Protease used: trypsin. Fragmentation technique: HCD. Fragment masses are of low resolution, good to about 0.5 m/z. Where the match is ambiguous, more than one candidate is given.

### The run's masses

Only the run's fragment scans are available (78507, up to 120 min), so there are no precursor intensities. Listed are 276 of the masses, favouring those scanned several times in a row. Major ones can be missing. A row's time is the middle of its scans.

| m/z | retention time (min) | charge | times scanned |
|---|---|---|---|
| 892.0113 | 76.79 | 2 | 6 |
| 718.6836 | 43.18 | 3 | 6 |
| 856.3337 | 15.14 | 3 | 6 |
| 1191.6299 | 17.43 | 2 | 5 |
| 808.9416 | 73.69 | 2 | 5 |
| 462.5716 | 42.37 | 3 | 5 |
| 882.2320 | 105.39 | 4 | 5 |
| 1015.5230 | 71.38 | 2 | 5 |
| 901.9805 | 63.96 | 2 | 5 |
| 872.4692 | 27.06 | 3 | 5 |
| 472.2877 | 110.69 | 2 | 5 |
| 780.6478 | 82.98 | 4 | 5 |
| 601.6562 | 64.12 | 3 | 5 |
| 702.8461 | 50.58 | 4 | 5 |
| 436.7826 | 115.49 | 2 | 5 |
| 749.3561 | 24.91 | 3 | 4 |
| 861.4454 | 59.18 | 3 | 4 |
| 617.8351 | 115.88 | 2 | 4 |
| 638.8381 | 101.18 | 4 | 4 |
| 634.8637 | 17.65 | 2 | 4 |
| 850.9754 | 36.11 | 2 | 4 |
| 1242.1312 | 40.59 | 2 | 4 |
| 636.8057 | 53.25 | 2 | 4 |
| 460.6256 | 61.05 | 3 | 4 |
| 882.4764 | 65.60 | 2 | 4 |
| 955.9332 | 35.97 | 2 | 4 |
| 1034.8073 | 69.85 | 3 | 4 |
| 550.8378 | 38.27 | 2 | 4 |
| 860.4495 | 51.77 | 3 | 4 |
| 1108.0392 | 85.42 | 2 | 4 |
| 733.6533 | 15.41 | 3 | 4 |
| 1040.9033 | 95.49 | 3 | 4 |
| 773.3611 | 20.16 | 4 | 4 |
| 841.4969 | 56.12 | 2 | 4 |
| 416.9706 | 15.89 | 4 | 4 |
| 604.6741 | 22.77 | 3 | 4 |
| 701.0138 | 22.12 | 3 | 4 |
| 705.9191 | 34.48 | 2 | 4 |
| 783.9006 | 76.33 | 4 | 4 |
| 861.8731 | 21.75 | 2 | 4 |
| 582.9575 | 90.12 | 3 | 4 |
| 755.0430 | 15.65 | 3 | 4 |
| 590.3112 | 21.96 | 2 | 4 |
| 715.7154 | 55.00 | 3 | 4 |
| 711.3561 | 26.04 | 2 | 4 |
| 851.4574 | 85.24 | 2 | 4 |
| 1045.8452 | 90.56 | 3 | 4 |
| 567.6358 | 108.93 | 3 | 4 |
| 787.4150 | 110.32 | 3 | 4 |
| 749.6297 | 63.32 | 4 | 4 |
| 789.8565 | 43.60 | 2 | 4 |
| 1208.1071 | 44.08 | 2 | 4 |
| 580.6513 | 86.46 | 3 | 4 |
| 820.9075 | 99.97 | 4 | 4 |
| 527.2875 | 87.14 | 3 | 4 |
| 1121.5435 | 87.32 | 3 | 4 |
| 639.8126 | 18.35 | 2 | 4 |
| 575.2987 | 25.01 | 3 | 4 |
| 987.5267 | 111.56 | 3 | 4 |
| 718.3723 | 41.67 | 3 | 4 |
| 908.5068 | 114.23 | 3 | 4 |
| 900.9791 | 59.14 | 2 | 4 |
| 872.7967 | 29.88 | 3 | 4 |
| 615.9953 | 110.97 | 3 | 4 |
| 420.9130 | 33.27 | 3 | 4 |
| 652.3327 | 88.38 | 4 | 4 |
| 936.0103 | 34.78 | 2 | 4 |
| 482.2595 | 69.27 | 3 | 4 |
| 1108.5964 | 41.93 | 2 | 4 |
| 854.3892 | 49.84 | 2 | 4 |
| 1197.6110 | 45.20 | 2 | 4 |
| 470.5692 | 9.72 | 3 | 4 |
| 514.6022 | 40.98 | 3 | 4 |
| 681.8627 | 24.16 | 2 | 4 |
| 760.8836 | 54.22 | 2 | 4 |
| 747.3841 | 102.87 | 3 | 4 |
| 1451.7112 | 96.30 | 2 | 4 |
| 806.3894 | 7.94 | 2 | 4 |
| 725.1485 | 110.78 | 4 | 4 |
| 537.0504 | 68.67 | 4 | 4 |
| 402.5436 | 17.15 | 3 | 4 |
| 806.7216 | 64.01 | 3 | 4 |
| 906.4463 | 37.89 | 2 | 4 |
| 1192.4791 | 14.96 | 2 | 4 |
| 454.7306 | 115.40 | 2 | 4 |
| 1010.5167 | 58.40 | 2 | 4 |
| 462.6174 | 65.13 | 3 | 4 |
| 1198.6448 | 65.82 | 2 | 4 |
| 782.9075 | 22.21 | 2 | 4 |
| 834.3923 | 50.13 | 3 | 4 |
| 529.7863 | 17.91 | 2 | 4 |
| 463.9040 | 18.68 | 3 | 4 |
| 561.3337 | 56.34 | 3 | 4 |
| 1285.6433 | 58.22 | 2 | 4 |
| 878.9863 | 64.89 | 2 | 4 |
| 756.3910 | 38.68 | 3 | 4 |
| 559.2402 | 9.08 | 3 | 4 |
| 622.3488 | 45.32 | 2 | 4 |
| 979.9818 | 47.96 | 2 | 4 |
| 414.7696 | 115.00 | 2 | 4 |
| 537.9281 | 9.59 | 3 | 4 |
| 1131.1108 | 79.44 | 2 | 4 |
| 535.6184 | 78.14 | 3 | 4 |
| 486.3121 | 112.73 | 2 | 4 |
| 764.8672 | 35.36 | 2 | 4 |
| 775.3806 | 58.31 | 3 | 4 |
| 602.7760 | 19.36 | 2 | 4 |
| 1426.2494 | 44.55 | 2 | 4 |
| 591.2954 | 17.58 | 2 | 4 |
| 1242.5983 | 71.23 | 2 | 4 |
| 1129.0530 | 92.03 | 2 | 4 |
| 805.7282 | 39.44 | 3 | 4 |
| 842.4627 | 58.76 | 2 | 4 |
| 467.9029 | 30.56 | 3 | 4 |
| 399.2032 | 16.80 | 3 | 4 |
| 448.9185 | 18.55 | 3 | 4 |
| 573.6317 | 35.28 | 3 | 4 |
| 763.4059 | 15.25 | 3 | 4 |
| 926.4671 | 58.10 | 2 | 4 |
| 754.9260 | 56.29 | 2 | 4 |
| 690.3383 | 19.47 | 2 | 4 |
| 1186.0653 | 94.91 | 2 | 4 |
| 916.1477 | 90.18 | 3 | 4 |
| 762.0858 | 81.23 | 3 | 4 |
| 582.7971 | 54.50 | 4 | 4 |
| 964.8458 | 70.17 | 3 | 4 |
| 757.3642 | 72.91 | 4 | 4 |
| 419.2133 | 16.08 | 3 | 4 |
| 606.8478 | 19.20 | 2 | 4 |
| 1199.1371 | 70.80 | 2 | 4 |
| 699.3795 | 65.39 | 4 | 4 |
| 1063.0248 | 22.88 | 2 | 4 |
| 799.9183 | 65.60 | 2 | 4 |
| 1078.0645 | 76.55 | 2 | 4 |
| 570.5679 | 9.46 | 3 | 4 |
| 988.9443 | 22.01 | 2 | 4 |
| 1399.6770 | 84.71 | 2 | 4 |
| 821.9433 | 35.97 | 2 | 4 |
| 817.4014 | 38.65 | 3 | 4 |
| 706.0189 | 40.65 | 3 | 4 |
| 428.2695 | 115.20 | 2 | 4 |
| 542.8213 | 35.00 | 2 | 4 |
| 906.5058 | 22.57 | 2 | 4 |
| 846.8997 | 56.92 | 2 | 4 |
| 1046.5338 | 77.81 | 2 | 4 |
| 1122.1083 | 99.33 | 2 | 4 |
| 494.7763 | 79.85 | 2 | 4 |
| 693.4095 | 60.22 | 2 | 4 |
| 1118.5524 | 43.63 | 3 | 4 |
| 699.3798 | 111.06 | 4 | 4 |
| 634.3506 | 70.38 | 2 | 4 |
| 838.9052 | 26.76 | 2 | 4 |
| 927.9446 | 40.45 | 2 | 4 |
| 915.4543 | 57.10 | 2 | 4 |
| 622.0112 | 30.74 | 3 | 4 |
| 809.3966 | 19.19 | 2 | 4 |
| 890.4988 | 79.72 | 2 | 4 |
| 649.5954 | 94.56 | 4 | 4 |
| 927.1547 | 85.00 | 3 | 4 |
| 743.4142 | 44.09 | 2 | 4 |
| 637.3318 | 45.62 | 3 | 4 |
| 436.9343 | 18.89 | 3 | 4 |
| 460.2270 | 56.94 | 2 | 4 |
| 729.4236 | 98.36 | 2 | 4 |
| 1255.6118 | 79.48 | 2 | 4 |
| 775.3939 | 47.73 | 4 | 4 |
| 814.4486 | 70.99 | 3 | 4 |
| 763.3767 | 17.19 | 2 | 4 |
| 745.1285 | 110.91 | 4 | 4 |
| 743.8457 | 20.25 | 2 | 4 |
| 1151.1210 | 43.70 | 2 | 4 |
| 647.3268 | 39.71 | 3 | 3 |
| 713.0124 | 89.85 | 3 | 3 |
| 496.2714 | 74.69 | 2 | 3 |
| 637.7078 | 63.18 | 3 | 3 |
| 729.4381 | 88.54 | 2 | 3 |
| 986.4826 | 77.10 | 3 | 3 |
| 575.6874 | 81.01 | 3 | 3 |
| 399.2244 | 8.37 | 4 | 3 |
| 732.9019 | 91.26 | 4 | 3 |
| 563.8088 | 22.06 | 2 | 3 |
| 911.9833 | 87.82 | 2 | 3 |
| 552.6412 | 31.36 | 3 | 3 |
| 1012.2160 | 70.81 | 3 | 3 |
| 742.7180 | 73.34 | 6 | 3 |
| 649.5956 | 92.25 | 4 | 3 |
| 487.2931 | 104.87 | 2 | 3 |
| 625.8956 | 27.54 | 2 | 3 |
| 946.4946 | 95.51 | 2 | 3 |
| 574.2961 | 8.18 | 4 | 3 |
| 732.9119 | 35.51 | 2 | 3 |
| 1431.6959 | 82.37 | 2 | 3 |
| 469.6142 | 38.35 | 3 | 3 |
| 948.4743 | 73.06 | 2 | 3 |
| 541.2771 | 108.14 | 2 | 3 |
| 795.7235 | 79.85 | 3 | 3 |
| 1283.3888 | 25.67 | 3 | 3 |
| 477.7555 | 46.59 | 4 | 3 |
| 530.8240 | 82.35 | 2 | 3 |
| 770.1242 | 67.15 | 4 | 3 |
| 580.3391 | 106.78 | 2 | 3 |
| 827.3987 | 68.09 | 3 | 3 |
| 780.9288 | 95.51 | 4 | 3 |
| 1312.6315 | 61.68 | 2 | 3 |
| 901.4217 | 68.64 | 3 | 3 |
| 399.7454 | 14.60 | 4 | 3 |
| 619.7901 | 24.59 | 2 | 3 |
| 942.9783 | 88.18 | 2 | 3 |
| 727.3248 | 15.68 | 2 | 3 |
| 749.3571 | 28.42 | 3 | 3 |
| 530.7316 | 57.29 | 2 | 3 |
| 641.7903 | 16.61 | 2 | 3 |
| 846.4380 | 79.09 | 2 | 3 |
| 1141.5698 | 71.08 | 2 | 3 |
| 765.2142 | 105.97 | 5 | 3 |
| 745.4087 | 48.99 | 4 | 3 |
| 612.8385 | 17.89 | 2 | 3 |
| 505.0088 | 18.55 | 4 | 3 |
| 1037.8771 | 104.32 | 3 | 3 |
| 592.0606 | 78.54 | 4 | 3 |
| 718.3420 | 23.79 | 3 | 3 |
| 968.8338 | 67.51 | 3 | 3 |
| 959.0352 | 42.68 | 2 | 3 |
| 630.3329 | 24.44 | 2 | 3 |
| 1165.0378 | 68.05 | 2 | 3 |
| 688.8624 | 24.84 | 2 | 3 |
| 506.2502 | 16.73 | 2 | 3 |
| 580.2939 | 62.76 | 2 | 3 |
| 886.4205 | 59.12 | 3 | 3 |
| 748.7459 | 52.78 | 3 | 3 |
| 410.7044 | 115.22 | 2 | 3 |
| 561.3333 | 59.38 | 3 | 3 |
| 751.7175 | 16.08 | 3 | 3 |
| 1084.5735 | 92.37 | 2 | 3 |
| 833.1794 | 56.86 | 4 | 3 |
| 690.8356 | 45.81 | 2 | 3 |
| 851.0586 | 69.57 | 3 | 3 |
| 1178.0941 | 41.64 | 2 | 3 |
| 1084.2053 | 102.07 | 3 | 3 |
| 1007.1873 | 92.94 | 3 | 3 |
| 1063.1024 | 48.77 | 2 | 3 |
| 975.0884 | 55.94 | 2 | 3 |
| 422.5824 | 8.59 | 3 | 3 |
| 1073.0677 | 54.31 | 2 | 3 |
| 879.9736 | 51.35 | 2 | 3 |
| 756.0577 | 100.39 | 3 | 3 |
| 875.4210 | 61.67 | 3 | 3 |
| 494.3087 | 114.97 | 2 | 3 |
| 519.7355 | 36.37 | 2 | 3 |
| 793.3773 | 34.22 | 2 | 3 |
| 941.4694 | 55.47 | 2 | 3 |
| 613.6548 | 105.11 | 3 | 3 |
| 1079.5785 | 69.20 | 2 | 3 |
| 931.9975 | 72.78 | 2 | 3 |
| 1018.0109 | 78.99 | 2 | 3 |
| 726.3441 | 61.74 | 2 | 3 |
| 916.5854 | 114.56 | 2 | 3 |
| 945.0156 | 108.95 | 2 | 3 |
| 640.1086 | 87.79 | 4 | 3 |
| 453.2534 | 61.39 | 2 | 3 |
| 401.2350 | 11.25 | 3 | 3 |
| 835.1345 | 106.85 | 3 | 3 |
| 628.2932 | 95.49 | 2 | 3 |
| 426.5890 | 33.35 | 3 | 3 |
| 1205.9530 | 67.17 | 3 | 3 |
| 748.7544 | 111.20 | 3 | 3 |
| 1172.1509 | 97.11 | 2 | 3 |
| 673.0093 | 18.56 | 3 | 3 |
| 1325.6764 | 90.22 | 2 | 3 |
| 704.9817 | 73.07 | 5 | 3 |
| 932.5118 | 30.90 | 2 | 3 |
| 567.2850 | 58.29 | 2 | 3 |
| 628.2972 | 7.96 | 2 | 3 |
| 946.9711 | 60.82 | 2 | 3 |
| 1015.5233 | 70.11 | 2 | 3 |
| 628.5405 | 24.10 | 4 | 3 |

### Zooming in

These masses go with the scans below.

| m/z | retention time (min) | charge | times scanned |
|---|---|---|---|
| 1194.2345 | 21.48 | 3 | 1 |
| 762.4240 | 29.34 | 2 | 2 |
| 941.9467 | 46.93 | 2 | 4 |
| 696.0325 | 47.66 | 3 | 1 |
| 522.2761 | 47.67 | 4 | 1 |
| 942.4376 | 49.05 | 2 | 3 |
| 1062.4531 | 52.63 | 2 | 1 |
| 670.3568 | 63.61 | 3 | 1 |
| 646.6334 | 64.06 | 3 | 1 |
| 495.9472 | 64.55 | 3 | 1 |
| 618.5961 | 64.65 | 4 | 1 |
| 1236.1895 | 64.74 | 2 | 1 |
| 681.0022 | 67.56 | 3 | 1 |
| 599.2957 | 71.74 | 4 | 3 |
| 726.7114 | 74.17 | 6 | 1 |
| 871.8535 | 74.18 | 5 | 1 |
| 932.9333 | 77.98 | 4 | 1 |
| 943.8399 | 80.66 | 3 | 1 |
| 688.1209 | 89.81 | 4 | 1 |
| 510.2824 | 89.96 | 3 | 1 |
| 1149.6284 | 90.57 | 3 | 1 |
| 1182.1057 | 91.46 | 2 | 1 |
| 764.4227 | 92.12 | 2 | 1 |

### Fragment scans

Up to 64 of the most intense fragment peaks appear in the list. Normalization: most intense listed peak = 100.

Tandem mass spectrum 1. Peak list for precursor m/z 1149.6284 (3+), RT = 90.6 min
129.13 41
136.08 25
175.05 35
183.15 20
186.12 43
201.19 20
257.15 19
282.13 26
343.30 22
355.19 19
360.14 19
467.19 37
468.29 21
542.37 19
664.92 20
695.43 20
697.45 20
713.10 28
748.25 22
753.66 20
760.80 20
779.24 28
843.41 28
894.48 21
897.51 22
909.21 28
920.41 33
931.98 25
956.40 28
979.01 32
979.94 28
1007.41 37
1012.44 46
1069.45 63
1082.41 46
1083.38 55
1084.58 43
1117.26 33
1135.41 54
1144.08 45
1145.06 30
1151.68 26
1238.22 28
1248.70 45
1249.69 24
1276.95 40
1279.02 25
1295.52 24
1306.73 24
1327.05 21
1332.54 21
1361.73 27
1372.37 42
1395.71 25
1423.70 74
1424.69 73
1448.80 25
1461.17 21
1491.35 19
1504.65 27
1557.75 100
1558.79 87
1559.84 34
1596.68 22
Possible sequences: {"NAIDWLSRLPEQPLAGKPVLIQTSSMGAIGGAR": 0.98}
Fragment assignments: 175.05 y1, 186.12 b2, 282.13 b3-NH3, 360.14 y4, 760.80 b13^2, 779.24 y16^2, 843.41 y17^2, 956.40 b8, 1007.41 y11, 1012.44 y21^2, 1069.45 b9, 1135.41 y12, 1248.70 y13, 1249.69 y13 13C, 1295.52 b11, 1361.73 y14, 1395.71 a12, 1423.70 b12 or b26^2, 1557.75 y16, 1558.79 y16 13C

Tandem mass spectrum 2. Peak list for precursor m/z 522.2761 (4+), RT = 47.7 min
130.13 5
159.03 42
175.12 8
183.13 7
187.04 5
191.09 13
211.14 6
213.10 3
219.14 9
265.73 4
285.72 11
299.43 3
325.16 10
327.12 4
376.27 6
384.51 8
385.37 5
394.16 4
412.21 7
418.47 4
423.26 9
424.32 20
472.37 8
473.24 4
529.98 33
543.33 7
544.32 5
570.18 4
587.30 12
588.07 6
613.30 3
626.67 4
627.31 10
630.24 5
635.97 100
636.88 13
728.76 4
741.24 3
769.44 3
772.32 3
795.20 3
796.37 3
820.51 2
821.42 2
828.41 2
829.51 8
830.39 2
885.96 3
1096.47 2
Possible sequences: {"FAPLNSWPDNVSLDKARR": 0.99}
Fragment assignments: 159.03 Imm-W, 175.12 y1, 191.09 a2, 219.14 b2, 265.73 y4^2, 423.26 y7^2, 424.32 y11^3, 529.98 y9^2, 543.33 b5, 587.30 y10^2, 613.30 b6-NH3, 630.24 b6, 635.97 y11^2, 772.32 y13^2, 829.51 y14^2, 885.96 y15^2

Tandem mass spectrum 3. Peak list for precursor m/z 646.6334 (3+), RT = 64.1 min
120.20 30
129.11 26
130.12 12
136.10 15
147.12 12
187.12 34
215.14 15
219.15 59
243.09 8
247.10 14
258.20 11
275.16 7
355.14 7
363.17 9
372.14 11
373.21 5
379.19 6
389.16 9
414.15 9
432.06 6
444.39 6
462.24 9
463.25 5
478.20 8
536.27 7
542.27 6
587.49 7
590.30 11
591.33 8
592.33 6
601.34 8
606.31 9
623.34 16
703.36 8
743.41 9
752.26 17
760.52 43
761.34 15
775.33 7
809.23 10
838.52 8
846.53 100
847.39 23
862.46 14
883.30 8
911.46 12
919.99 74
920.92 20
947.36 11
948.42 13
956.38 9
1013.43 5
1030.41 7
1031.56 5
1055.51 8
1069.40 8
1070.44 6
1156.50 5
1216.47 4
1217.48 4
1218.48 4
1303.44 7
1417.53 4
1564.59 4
Possible sequences: {"VFGDERGFFMESFNQK": 0.99}
Fragment assignments: 120.20 Imm-F, 129.11 y1-H2O, 147.12 y1, 219.15 a2, 247.10 b2, 258.20 y2-NH3, 275.16 y2, 372.14 y3-NH3, 389.16 y3, 536.27 y4, 606.31 y5-NH3, 623.34 y5, 743.41 b7-H2O, 752.26 y6, 760.52 y12^2, 775.33 b13^2, 846.53 y14^2, 883.30 y7, 919.99 y15^2, 1013.43 y8-NH3, 1030.41 y8, 1031.56 y8 13C, 1055.51 b9, 1216.47 y10-H2O

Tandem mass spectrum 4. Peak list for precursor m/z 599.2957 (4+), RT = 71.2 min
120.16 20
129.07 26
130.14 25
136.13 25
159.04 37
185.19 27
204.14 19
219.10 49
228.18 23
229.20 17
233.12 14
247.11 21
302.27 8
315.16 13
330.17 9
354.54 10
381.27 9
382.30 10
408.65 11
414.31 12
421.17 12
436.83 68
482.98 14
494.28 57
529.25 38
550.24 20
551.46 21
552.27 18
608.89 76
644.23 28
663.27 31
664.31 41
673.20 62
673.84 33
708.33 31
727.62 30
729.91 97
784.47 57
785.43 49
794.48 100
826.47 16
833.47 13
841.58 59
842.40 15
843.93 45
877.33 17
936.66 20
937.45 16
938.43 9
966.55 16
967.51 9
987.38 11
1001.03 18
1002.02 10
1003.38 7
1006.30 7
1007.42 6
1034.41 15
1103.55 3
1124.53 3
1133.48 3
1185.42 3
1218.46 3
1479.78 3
Possible sequences: {"VFFGAWVEIENDDGVTHRFR": 0.99}
Fragment assignments: 120.16 Imm-F, 159.04 Imm-W, 219.10 a2, 247.11 b2, 436.83 y7^2, 494.28 y8^2 or a5, 608.89 y10^2, 673.20 y11^2, 708.33 b6, 729.91 y12^2, 794.48 y13^2, 843.93 y14^2, 936.66 b8 or y15^2, 987.38 y8, 1001.03 y17^2

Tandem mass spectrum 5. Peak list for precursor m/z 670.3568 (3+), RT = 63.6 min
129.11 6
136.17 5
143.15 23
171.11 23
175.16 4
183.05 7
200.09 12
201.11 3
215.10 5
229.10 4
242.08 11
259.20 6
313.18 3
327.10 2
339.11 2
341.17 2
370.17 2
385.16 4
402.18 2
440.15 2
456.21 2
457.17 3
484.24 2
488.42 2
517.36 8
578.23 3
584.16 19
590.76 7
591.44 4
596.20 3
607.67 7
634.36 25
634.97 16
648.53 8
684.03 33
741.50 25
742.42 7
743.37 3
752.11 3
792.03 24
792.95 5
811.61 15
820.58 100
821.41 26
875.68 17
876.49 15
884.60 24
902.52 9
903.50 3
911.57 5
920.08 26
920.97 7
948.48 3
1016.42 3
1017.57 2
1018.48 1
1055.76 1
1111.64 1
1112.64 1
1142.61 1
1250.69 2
Possible sequences: unknown

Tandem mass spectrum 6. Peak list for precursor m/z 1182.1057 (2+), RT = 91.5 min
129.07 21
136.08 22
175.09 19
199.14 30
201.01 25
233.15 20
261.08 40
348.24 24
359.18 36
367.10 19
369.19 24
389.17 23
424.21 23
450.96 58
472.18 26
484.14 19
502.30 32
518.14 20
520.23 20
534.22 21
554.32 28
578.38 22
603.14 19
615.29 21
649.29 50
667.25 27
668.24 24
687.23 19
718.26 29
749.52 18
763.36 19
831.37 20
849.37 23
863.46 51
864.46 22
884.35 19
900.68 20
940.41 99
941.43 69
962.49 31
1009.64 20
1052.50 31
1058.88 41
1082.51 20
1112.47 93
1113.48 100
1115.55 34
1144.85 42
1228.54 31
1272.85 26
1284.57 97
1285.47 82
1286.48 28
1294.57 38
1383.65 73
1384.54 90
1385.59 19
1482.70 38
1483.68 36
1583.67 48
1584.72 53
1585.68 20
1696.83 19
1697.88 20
Possible sequences: {"IFSFTALTVVGDGN(deam)GRVGFGYGK": 0.90}
Fragment assignments: 129.07 y1-H2O, 136.08 Imm-Y, 233.15 a2, 261.08 b2, 348.24 b3, 367.10 y3, 424.21 y4, 578.38 b5-H2O, 649.29 b6-H2O, 667.25 b6, 763.36 b7-NH3, 849.37 y17^2, 863.46 b8-H2O, 864.46 b8-H2O 13C, 884.35 y18^2, 940.41 y9, 941.43 y9 13C, 962.49 b9-H2O, 1052.50 y21^2, 1112.47 y11, 1284.57 y13, 1285.47 y13 13C, 1383.65 y14, 1482.70 y15, 1483.68 y15 13C, 1583.67 y16, 1584.72 y16 13C, 1696.83 y17, 1697.88 y17 13C

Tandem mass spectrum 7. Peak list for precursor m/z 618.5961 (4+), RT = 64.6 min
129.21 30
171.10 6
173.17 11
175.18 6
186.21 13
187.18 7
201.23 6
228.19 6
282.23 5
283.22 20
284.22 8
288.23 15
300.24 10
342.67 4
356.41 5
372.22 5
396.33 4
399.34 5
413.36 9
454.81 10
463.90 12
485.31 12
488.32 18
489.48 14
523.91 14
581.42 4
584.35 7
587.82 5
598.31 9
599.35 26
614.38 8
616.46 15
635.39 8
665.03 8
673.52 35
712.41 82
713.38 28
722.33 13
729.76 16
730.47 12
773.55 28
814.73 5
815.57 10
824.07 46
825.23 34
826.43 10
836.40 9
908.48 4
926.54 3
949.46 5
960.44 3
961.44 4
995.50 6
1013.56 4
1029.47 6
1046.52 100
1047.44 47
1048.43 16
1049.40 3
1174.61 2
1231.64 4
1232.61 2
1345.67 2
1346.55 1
Possible sequences: {"AGVKAGDIITSLNGKPLNSFAELR": 0.99}
Fragment assignments: 129.21 b2, 175.18 y1, 228.19 b3, 288.23 y2, 300.24 b7^2, 413.36 b9^2, 463.90 b10^2, 488.32 y4, 523.91 y9^2, 587.82 y10^2, 599.35 b7, 616.46 y11^2, 635.39 y5, 673.52 y12^2, 712.41 b8, 722.33 y6, 729.76 y13^2, 773.55 y14^2, 824.07 y15^2, 836.40 y7, 908.48 b10-H2O, 926.54 b10, 949.46 y8, 995.50 b11-H2O, 1013.56 b11, 1029.47 y9-NH3, 1046.52 y9, 1047.44 y9 13C, 1174.61 y10, 1231.64 y11, 1232.61 y11 13C, 1345.67 y12, 1346.55 y12 13C

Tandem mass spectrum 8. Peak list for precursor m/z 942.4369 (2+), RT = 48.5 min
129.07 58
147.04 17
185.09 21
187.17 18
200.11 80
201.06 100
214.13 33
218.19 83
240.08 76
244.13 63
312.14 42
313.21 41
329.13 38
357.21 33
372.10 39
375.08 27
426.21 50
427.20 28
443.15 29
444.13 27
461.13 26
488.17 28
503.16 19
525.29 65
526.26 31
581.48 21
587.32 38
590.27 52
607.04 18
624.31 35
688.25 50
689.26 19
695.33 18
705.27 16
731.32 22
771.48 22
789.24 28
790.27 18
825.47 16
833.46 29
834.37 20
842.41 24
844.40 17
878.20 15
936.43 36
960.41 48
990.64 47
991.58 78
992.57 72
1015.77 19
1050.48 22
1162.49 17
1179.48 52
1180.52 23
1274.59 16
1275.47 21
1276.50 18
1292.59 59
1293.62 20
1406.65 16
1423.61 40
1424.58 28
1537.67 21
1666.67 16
Possible sequences: {"VTEKETTFNELMNQ(deam)QA": 0.90, "VTEKETTFNELMN(deam)QQA": 0.05}
Same sequence; the site is what is uncertain.
Fragment assignments (best match): 200.11 y2-H2O, 201.06 b2, 218.19 y2, 312.14 b3-H2O, 329.13 y3-H2O, 443.15 y4-H2O, 461.13 y4, 587.32 b5, 590.27 b10^2, 688.25 b6, 689.26 b6 13C, 705.27 y6, 771.48 b7-H2O, 789.24 b7, 790.27 b7 13C, 833.46 y14-H2O^2, 842.41 y14^2, 936.43 b8, 1050.48 b9, 1162.49 b10-NH3, 1179.48 b10, 1180.52 b10 13C, 1274.59 b11-H2O, 1275.47 b11-NH3, 1276.50 b11-NH3 13C, 1292.59 b11, 1293.62 b11 13C, 1406.65 b12-NH3, 1423.61 b12, 1424.58 b12 13C, 1537.67 b13, 1666.67 b14

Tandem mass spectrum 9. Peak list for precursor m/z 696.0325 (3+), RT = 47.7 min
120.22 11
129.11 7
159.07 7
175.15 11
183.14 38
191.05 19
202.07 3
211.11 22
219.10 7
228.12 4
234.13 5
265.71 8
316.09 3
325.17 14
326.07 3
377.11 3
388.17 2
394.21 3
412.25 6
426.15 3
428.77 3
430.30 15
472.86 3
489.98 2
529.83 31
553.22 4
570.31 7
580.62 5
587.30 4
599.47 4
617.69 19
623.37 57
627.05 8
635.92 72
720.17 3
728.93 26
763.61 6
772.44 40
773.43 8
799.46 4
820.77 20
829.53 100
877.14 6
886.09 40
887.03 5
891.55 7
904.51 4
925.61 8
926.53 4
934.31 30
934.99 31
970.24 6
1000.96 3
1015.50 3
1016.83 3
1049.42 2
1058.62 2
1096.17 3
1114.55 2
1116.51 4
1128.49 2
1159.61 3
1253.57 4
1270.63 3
The same neutral mass as scan 2, in a different charge state and at about the same time. Recurring here: scan 2's y1, y4^2, y9^2, y10^2, y11^2, y13^2, y14^2 and y15^2.
Possible sequences: {"FAPLNSWPDNVSLDKARR": 0.99}
Fragment assignments: 120.22 Imm-F, 159.07 Imm-W, 175.15 y1, 191.05 a2, 219.10 b2, 265.71 y4^2, 316.09 b3, 472.86 y8^2, 529.83 y9^2, 587.30 y10^2, 617.69 y16-H2O^3 or y16-NH3^3, 623.37 y16^3, 627.05 y11-H2O^2, 635.92 y11^2, 728.93 y12^2, 772.44 y13^2, 799.46 b7-NH3, 820.77 y14-H2O^2 or y14-NH3^2, 829.53 y14^2, 886.09 y15^2, 925.61 y16-H2O^2, 934.99 y16^2, 970.24 y17^2, 1058.62 y9, 1270.63 y11

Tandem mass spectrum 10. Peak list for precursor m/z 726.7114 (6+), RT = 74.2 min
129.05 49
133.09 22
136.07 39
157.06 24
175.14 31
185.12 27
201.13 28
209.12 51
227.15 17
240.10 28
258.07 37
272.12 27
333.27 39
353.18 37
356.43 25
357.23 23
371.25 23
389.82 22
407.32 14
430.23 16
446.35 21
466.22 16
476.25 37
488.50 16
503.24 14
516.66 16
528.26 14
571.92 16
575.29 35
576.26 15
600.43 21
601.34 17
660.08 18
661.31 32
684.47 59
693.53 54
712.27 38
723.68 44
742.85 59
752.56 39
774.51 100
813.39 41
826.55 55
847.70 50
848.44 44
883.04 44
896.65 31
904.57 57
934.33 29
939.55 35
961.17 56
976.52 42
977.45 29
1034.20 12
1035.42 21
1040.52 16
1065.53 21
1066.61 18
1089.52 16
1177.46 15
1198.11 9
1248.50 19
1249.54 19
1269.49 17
Possible sequences: {"HAFATHLLNHGADLRVVQMLLGHSDLSTTQIYTHVATER as its M+2 isotope": 0.80, "HAFATHLLNHGADLRVVQMLLGHSDLSTTQ(deam)IYTHVATER as its M+1 isotope": 0.15}
The extra dalton could be deamidation or an isotope peak.
Fragment assignments (best match): 136.07 Imm-Y, 157.06 y1-H2O, 175.14 y1, 209.12 b2, 333.27 b6^2, 389.82 b7^2, 407.32 y7^2, 446.35 b8^2, 476.25 y4, 503.24 b9^2, 528.26 b5, 571.92 b10^2, 575.29 y5, 576.26 y5 13C, 600.43 b11^2, 660.08 y11^2, 693.53 b13^2, 712.27 y6, 723.68 precursor-H2O^6, 813.39 y7, 976.52 y8, 977.45 y8 13C, 1065.53 y19^2 or y29-H2O^3, 1089.52 y9, 1198.11 b22^2

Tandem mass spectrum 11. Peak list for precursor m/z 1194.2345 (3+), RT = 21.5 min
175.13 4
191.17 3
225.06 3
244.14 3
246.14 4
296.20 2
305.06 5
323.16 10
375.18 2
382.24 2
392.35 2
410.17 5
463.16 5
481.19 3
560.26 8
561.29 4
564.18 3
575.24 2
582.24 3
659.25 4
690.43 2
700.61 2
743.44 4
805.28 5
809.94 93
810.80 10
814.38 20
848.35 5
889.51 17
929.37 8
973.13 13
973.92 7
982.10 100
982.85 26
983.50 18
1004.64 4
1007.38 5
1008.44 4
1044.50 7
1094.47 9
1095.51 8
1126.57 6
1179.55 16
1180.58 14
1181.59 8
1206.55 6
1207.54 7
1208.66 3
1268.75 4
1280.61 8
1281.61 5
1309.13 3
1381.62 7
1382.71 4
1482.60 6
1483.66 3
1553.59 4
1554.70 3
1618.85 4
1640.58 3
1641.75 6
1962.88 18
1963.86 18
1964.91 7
Possible sequences: no confident match

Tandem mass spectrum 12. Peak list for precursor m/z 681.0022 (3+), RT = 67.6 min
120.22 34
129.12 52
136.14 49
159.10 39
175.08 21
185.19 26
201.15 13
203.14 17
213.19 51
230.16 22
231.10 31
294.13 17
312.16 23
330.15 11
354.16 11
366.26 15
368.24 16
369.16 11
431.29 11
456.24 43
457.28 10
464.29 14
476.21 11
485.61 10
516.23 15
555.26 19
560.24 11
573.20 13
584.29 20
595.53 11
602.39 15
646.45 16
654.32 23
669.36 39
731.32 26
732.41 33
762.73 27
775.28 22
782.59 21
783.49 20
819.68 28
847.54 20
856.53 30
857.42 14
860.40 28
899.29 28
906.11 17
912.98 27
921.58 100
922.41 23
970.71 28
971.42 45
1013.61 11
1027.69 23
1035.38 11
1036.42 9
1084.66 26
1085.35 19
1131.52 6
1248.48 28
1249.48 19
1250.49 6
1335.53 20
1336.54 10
Possible sequences: {"ETVFTKSPYQEFTDHLV": 0.99}
Fragment assignments: 120.22 Imm-F, 136.14 Imm-Y, 203.14 a2, 213.19 y2-H2O, 231.10 y2, 312.16 b3-H2O, 330.15 b3, 354.16 b6^2, 366.26 y6^2, 368.24 y3, 560.24 b5-H2O, 584.29 y5, 731.32 y6, 732.41 y12^2, 775.28 b7-H2O, 847.54 y14-H2O^2, 856.53 y14^2, 860.40 y7, 906.11 y15^2 or b15^2, 971.42 y8-NH3, 1248.48 y10, 1249.48 y10 13C, 1335.53 y11, 1336.54 y11 13C

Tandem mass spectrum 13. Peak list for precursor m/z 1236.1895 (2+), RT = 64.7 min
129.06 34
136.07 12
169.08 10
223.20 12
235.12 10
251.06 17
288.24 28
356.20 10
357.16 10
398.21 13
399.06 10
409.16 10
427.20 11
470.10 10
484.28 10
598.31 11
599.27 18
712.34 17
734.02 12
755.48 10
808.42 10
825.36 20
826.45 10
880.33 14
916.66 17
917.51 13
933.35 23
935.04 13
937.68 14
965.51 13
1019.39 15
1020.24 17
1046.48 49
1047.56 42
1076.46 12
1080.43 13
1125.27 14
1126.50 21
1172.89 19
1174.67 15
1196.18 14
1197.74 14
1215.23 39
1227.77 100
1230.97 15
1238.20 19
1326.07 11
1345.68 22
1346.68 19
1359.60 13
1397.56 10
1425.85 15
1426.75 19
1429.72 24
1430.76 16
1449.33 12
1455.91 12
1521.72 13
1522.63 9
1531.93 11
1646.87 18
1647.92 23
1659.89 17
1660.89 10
The same neutral mass as scan 7, in a different charge state and at about the same time. Recurring here: scan 7's b2, b7, b8, y2, y9, y10 and y12.
Possible sequences: {"AGVKAGDIITSLNGKPLNSFAELR": 0.99}
Fragment assignments: 129.06 b2, 288.24 y2, 356.20 b4, 409.16 b5-H2O, 427.20 b5, 484.28 b6, 599.27 b7, 712.34 b8, 808.42 b9-NH3, 825.36 b9, 826.45 b9 13C, 1046.48 y9, 1126.50 b12, 1174.67 y10, 1345.68 y12, 1346.68 y12 13C, 1425.85 b15, 1646.87 y15

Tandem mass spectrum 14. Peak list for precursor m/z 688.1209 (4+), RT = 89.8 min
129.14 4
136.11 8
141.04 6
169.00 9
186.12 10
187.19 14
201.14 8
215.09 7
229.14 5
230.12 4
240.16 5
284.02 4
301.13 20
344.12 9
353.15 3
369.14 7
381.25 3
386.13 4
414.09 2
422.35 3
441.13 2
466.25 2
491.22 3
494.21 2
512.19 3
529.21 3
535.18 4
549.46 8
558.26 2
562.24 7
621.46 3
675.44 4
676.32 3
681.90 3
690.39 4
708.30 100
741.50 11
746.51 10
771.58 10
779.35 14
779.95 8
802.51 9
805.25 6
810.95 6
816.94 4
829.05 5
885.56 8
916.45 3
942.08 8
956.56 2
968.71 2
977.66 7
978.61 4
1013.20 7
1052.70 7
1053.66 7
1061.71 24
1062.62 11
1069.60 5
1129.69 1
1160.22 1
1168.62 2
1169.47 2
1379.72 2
Possible sequences: {"ANDIDVPAALIDSEIDVLRRQAAQR": 0.99}
Fragment assignments: 169.00 b2-NH3, 186.12 b2, 284.02 b3-NH3, 301.13 b3, 512.19 b5-NH3, 529.21 b5, 549.46 y9^2, 708.30 y19^3 or b7-NH3, 741.50 y20^3, 771.58 y13^2, 779.35 b8-NH3, 829.05 y14^2, 885.56 y7, 942.08 y16^2, 977.66 y17^2, 1013.20 y18^2, 1061.71 y19^2

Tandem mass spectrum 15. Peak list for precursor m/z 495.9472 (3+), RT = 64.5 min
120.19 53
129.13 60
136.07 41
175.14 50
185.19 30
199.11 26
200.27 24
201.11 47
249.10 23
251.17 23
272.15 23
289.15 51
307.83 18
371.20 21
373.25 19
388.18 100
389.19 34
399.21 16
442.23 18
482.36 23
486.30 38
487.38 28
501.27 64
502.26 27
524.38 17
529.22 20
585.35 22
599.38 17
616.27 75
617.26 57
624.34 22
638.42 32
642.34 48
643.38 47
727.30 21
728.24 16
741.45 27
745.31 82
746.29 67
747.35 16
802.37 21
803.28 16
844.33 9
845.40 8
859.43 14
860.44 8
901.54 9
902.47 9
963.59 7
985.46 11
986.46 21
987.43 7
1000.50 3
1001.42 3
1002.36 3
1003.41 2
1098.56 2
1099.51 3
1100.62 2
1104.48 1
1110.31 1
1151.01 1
Possible sequences: {"AKLESLVEDLVNR": 0.99}
Fragment assignments: 175.14 y1, 251.17 y4^2, 272.15 y2-NH3, 289.15 y2, 371.20 b7^2 or y3-NH3, 373.25 y6^2, 388.18 y3, 389.19 y3 13C, 442.23 b4, 501.27 y4, 502.26 y4 13C, 529.22 b5, 599.38 b11^2, 616.27 y5, 624.34 b6-H2O, 642.34 b6, 727.30 y6-H2O, 741.45 b7, 745.31 y6, 844.33 y7, 985.46 b9, 1098.56 b10

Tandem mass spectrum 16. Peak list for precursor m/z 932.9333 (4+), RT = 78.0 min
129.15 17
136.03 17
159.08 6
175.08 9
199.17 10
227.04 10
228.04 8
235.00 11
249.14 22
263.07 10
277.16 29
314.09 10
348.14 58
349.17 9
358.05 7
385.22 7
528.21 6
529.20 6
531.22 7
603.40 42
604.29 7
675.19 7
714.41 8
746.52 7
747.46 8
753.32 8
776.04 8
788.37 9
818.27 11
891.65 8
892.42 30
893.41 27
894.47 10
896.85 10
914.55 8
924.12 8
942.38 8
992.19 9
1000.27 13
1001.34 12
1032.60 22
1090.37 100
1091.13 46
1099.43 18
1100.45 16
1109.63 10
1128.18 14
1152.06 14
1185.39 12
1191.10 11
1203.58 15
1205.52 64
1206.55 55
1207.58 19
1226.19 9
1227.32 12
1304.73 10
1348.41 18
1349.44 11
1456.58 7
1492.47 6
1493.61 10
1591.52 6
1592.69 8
Possible sequences: {"IYALPEMSEEDGYKVADLEVKYGEMDGYSAEAR": 0.90}
Fragment assignments: 136.03 Imm-Y, 175.08 y1, 249.14 a2, 277.16 b2, 348.14 b3, 358.05 y3-NH3, 675.19 y12^2, 753.32 y7, 818.27 b7, 942.38 y25^3, 1090.37 y29^3, 1128.18 y10 or y30^3, 1185.39 y11, 1191.10 b21^2, 1226.19 y22^2, 1348.41 y12, 1349.44 y12 13C, 1456.58 y26^2

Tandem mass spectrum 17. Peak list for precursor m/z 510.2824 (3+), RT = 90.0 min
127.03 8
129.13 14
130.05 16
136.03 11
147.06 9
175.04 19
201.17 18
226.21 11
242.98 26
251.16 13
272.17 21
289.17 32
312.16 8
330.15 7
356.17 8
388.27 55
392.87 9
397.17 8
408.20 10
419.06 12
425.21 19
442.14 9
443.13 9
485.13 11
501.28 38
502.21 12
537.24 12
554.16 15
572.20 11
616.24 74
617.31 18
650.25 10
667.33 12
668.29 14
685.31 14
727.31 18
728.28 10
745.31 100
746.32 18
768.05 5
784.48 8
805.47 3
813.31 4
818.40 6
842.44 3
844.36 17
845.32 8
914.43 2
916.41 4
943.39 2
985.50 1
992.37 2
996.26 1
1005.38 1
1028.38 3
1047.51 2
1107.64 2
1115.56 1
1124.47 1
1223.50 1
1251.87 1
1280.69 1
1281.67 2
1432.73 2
Relative to scan 15, the neutral mass is about 43.01 Da heavier. Recurring here: that scan's y1, y2, y3, y4, y4^2, y5, y6 and y7. Shifted by that mass: scan 15's b4 to 485.13, b5 to 572.20, b6 to 685.31, b7 to 784.48, b9 to 1028.38.
Possible sequences: {"AK(carb)LESLVEDLVNR": 0.70, "(carb)-AKLESLVEDLVNR": 0.20}
Same sequence; the site is what is uncertain.
Fragment assignments (best match): 175.04 y1, 242.98 b2 or b4^2, 251.16 y4^2, 289.17 y2, 356.17 b3, 388.27 y3, 392.87 b7^2, 485.13 b4, 501.28 y4, 502.21 y4 13C, 554.16 b5-H2O, 572.20 b5, 616.24 y5, 617.31 y5 13C, 667.33 b6-H2O, 668.29 b6-NH3, 685.31 b6, 727.31 y6-H2O, 728.28 y6-H2O 13C, 745.31 y6, 746.32 y6 13C, 784.48 b7, 844.36 y7, 845.32 y7 13C, 1028.38 b9

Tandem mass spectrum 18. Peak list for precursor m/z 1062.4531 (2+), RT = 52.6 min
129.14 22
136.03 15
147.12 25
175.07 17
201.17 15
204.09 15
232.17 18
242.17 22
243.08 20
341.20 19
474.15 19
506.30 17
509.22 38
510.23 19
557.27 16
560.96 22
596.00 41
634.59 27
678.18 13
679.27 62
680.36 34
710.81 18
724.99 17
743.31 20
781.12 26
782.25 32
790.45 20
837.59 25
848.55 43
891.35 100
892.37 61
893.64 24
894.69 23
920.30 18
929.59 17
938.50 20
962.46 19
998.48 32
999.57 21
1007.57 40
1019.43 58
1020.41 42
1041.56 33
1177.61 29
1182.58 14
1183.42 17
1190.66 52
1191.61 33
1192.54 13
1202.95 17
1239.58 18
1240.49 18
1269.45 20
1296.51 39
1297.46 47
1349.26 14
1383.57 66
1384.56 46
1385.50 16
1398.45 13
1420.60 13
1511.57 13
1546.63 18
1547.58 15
Possible sequences: {"MGMGNSYSGGYGAPDGLGGYGR": 0.99}
Fragment assignments: 136.03 Imm-Y, 175.07 y1, 232.17 y2, 474.15 b5-NH3, 509.22 y5, 679.27 y7, 680.36 y7 13C, 891.35 y9, 892.37 y9 13C, 962.46 y10, 1019.43 y11, 1020.41 y11 13C, 1182.58 y12, 1239.58 y13, 1240.49 y13 13C, 1296.51 y14, 1383.57 y15, 1384.56 y15 13C, 1546.63 y16, 1547.58 y16 13C

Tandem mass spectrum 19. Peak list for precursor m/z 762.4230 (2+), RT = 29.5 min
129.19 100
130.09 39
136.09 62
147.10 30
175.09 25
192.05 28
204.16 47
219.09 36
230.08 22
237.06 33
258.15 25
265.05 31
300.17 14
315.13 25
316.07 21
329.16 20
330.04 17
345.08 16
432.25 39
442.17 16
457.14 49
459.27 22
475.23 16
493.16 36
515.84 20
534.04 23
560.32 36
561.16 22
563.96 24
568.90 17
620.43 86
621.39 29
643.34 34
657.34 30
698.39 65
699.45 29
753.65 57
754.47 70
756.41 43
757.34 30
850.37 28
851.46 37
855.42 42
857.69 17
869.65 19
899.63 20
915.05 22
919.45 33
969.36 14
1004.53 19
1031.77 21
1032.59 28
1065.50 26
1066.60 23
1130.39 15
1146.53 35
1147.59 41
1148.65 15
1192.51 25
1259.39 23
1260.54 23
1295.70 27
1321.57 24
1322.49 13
Possible sequences: {"TKN(deam)NPVLIGEPGVGK": 0.90, "TKNN(deam)PVLIGEPGVGK": 0.05}
Same sequence; the site is what is uncertain.
Fragment assignments (best match): 129.19 y1-H2O, 147.10 y1, 204.16 y2, 230.08 b2, 345.08 b3, 442.17 b4-NH3, 457.14 y5, 459.27 b4, 643.34 y7, 753.65 precursor-H2O^2, 756.41 y8, 869.65 y9, 1065.50 y11, 1147.59 b11-NH3, 1148.65 b11-NH3 13C

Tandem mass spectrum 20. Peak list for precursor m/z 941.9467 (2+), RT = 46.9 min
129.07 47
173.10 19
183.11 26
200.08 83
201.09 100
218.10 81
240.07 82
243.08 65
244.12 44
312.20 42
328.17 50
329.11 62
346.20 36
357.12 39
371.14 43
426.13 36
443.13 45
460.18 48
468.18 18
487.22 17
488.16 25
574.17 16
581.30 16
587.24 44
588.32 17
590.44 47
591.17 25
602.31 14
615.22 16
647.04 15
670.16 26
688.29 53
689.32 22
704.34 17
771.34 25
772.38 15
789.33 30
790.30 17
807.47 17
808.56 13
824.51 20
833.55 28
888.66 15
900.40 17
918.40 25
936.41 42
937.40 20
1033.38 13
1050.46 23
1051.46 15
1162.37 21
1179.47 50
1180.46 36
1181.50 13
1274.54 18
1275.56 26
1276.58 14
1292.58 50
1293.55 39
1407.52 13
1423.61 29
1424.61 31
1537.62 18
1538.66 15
Compared with scan 8, the neutral mass is about 0.98 Da lighter. Recurring here: scan 8's b8, b9, b10, b10^2, b11, b12, b13 and y2.
Possible sequences: {"VTEKETTFNELMNQQA": 0.99}
Fragment assignments: 173.10 a2, 183.11 b2-H2O, 200.08 y2-H2O, 201.09 b2, 218.10 y2, 312.20 b3-H2O, 328.17 y3-H2O, 329.11 y3-NH3, 346.20 y3, 443.13 y4-NH3, 460.18 y4, 574.17 y5-NH3, 587.24 b5, 588.32 b5 13C, 590.44 b10^2, 591.17 y5, 647.04 b11^2, 670.16 b6-H2O, 688.29 b6, 689.32 b6 13C, 704.34 y6, 771.34 b7-H2O, 789.33 b7, 790.30 b7 13C, 918.40 b8-H2O, 936.41 b8, 937.40 b8 13C, 1033.38 b9-NH3, 1050.46 b9, 1051.46 b9 13C, 1179.47 b10, 1180.46 b10 13C, 1274.54 b11-H2O, 1275.56 b11-NH3, 1276.58 b11-NH3 13C, 1292.58 b11, 1293.55 b11 13C, 1407.52 y12-H2O, 1423.61 b12, 1424.61 b12 13C, 1537.62 b13, 1538.66 b13 13C

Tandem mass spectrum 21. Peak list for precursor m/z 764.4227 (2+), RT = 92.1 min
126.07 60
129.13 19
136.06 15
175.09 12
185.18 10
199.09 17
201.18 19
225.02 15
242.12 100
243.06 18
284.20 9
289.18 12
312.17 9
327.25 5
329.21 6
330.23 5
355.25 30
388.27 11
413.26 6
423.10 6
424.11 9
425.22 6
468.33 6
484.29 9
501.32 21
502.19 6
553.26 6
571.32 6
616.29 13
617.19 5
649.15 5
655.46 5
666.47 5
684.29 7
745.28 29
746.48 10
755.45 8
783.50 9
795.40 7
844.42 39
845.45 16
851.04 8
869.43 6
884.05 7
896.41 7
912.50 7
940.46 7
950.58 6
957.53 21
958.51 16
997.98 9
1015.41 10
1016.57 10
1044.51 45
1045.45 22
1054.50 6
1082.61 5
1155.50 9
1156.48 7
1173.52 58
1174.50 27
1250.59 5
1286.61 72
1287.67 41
Relative to scan 15, the neutral mass is about 42.01 Da heavier. Recurring here: scan 15's y1, y2, y3, y4, y5, y6 and y7. Shifted by that mass: scan 15's b4 to 484.29, b5 to 571.32, b6 to 684.29, b7 to 783.50.
Possible sequences: {"AK(ac)LESLVEDLVNR": 0.75, "(ac)-AKLESLVEDLVNR": 0.10}
Same sequence; the site is what is uncertain.
Fragment assignments (best match): 175.09 y1, 225.02 b2-NH3, 242.12 b2, 289.18 y2, 327.25 a3, 355.25 b3, 388.27 y3, 484.29 b4, 501.32 y4, 502.19 y4 13C, 553.26 b5-H2O, 571.32 b5, 616.29 y5, 617.19 y5 13C, 666.47 b6-H2O, 684.29 b6, 745.28 y6, 783.50 b7, 844.42 y7, 845.45 y7 13C, 912.50 b8, 940.46 y8-NH3, 957.53 y8, 958.51 y8 13C, 1044.51 y9, 1045.45 y9 13C, 1155.50 y10-H2O, 1173.52 y10, 1174.50 y10 13C, 1286.61 y11, 1287.67 y11 13C

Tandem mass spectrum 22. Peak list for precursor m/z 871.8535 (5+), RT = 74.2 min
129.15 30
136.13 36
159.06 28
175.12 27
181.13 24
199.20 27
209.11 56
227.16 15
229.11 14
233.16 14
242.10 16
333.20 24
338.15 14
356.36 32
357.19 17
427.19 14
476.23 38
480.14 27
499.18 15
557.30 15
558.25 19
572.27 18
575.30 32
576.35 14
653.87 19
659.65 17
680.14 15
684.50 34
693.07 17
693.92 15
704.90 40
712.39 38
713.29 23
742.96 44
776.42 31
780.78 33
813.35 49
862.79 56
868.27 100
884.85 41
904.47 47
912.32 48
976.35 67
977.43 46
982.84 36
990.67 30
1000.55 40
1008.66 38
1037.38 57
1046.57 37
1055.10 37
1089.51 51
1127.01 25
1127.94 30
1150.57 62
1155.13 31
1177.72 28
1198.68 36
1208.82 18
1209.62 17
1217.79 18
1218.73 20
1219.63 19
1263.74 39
Possible sequences: {"HAFATHLLNHGADLRVVQMLLGHSDLSTTQIYTHVATER as its M+2 isotope": 0.85, "HAFATHLLN(deam)HGADLRVVQMLLGHSDLSTTQIYTHVATER as its M+1 isotope": 0.10}
The extra dalton could be deamidation or an isotope peak.
Fragment assignments (best match): 136.13 Imm-Y, 175.12 y1, 181.13 a2, 209.11 b2, 333.20 b6^2, 338.15 b3-H2O, 427.19 b4, 476.23 y4, 557.30 y5-H2O, 558.25 y5-NH3, 572.27 b10^2, 575.30 y5, 576.35 y5 13C, 704.90 b19^3, 712.39 y6, 813.35 y7, 912.32 b25^3, 976.35 y8, 977.43 y8 13C, 1008.66 y18^2, 1089.51 y9, 1155.13 y31^3

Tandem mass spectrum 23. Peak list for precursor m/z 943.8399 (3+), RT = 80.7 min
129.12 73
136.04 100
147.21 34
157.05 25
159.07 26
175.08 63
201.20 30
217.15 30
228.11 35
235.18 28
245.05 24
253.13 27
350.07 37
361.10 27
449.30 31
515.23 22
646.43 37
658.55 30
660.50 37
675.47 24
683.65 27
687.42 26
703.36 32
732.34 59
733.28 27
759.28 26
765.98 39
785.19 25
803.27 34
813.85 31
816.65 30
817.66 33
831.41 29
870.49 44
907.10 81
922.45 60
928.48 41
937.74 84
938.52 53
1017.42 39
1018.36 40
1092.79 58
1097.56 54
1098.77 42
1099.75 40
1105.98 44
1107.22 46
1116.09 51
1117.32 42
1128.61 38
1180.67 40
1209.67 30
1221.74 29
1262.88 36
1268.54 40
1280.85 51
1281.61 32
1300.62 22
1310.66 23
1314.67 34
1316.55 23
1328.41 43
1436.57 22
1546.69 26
Possible sequences: {"IRAEFGEVDILVNNAGITRDNLLMR": 0.90}
Fragment assignments: 157.05 y1-H2O, 175.08 y1, 253.13 b2-NH3, 515.23 y4-NH3, 646.43 y5, 687.42 y12^2, 803.27 b7, 907.10 y16^2, 937.74 precursor-H2O^3, 1017.42 b9, 1018.36 y8, 1092.79 b20^2, 1107.22 y20^2, 1180.67 y21^2, 1262.88 b23^2, 1280.85 y23^2, 1328.41 b24^2

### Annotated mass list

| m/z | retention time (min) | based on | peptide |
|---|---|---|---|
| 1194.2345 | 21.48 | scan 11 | unassigned |
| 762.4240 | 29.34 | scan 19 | TKN(deam)NPVLIGEPGVGK (site uncertain) |
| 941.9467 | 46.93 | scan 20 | VTEKETTFNELMNQQA |
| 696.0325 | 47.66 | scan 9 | FAPLNSWPDNVSLDKARR |
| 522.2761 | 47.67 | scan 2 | FAPLNSWPDNVSLDKARR |
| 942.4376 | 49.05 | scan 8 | VTEKETTFNELMNQ(deam)QA (site uncertain) |
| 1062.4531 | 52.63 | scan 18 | MGMGNSYSGGYGAPDGLGGYGR |
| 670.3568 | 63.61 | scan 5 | unassigned |
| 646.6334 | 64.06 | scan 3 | VFGDERGFFMESFNQK |
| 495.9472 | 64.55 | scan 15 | AKLESLVEDLVNR |
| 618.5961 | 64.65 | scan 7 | AGVKAGDIITSLNGKPLNSFAELR |
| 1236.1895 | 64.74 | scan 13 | AGVKAGDIITSLNGKPLNSFAELR |
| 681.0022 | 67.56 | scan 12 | ETVFTKSPYQEFTDHLV |
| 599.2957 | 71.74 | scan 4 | VFFGAWVEIENDDGVTHRFR |
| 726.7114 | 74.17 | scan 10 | HAFATHLLNHGADLRVVQMLLGHSDLSTTQIYTHVATER as its M+2 isotope (uncertain) |
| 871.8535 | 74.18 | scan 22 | HAFATHLLNHGADLRVVQMLLGHSDLSTTQIYTHVATER as its M+2 isotope |
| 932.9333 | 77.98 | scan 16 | IYALPEMSEEDGYKVADLEVKYGEMDGYSAEAR |
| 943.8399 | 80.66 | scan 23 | IRAEFGEVDILVNNAGITRDNLLMR |
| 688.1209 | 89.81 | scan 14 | ANDIDVPAALIDSEIDVLRRQAAQR |
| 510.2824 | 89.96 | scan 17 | AK(carb)LESLVEDLVNR (site uncertain) |
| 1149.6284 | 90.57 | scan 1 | NAIDWLSRLPEQPLAGKPVLIQTSSMGAIGGAR |
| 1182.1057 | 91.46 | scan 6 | IFSFTALTVVGDGN(deam)GRVGFGYGK |
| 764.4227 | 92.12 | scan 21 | AK(ac)LESLVEDLVNR (site uncertain) |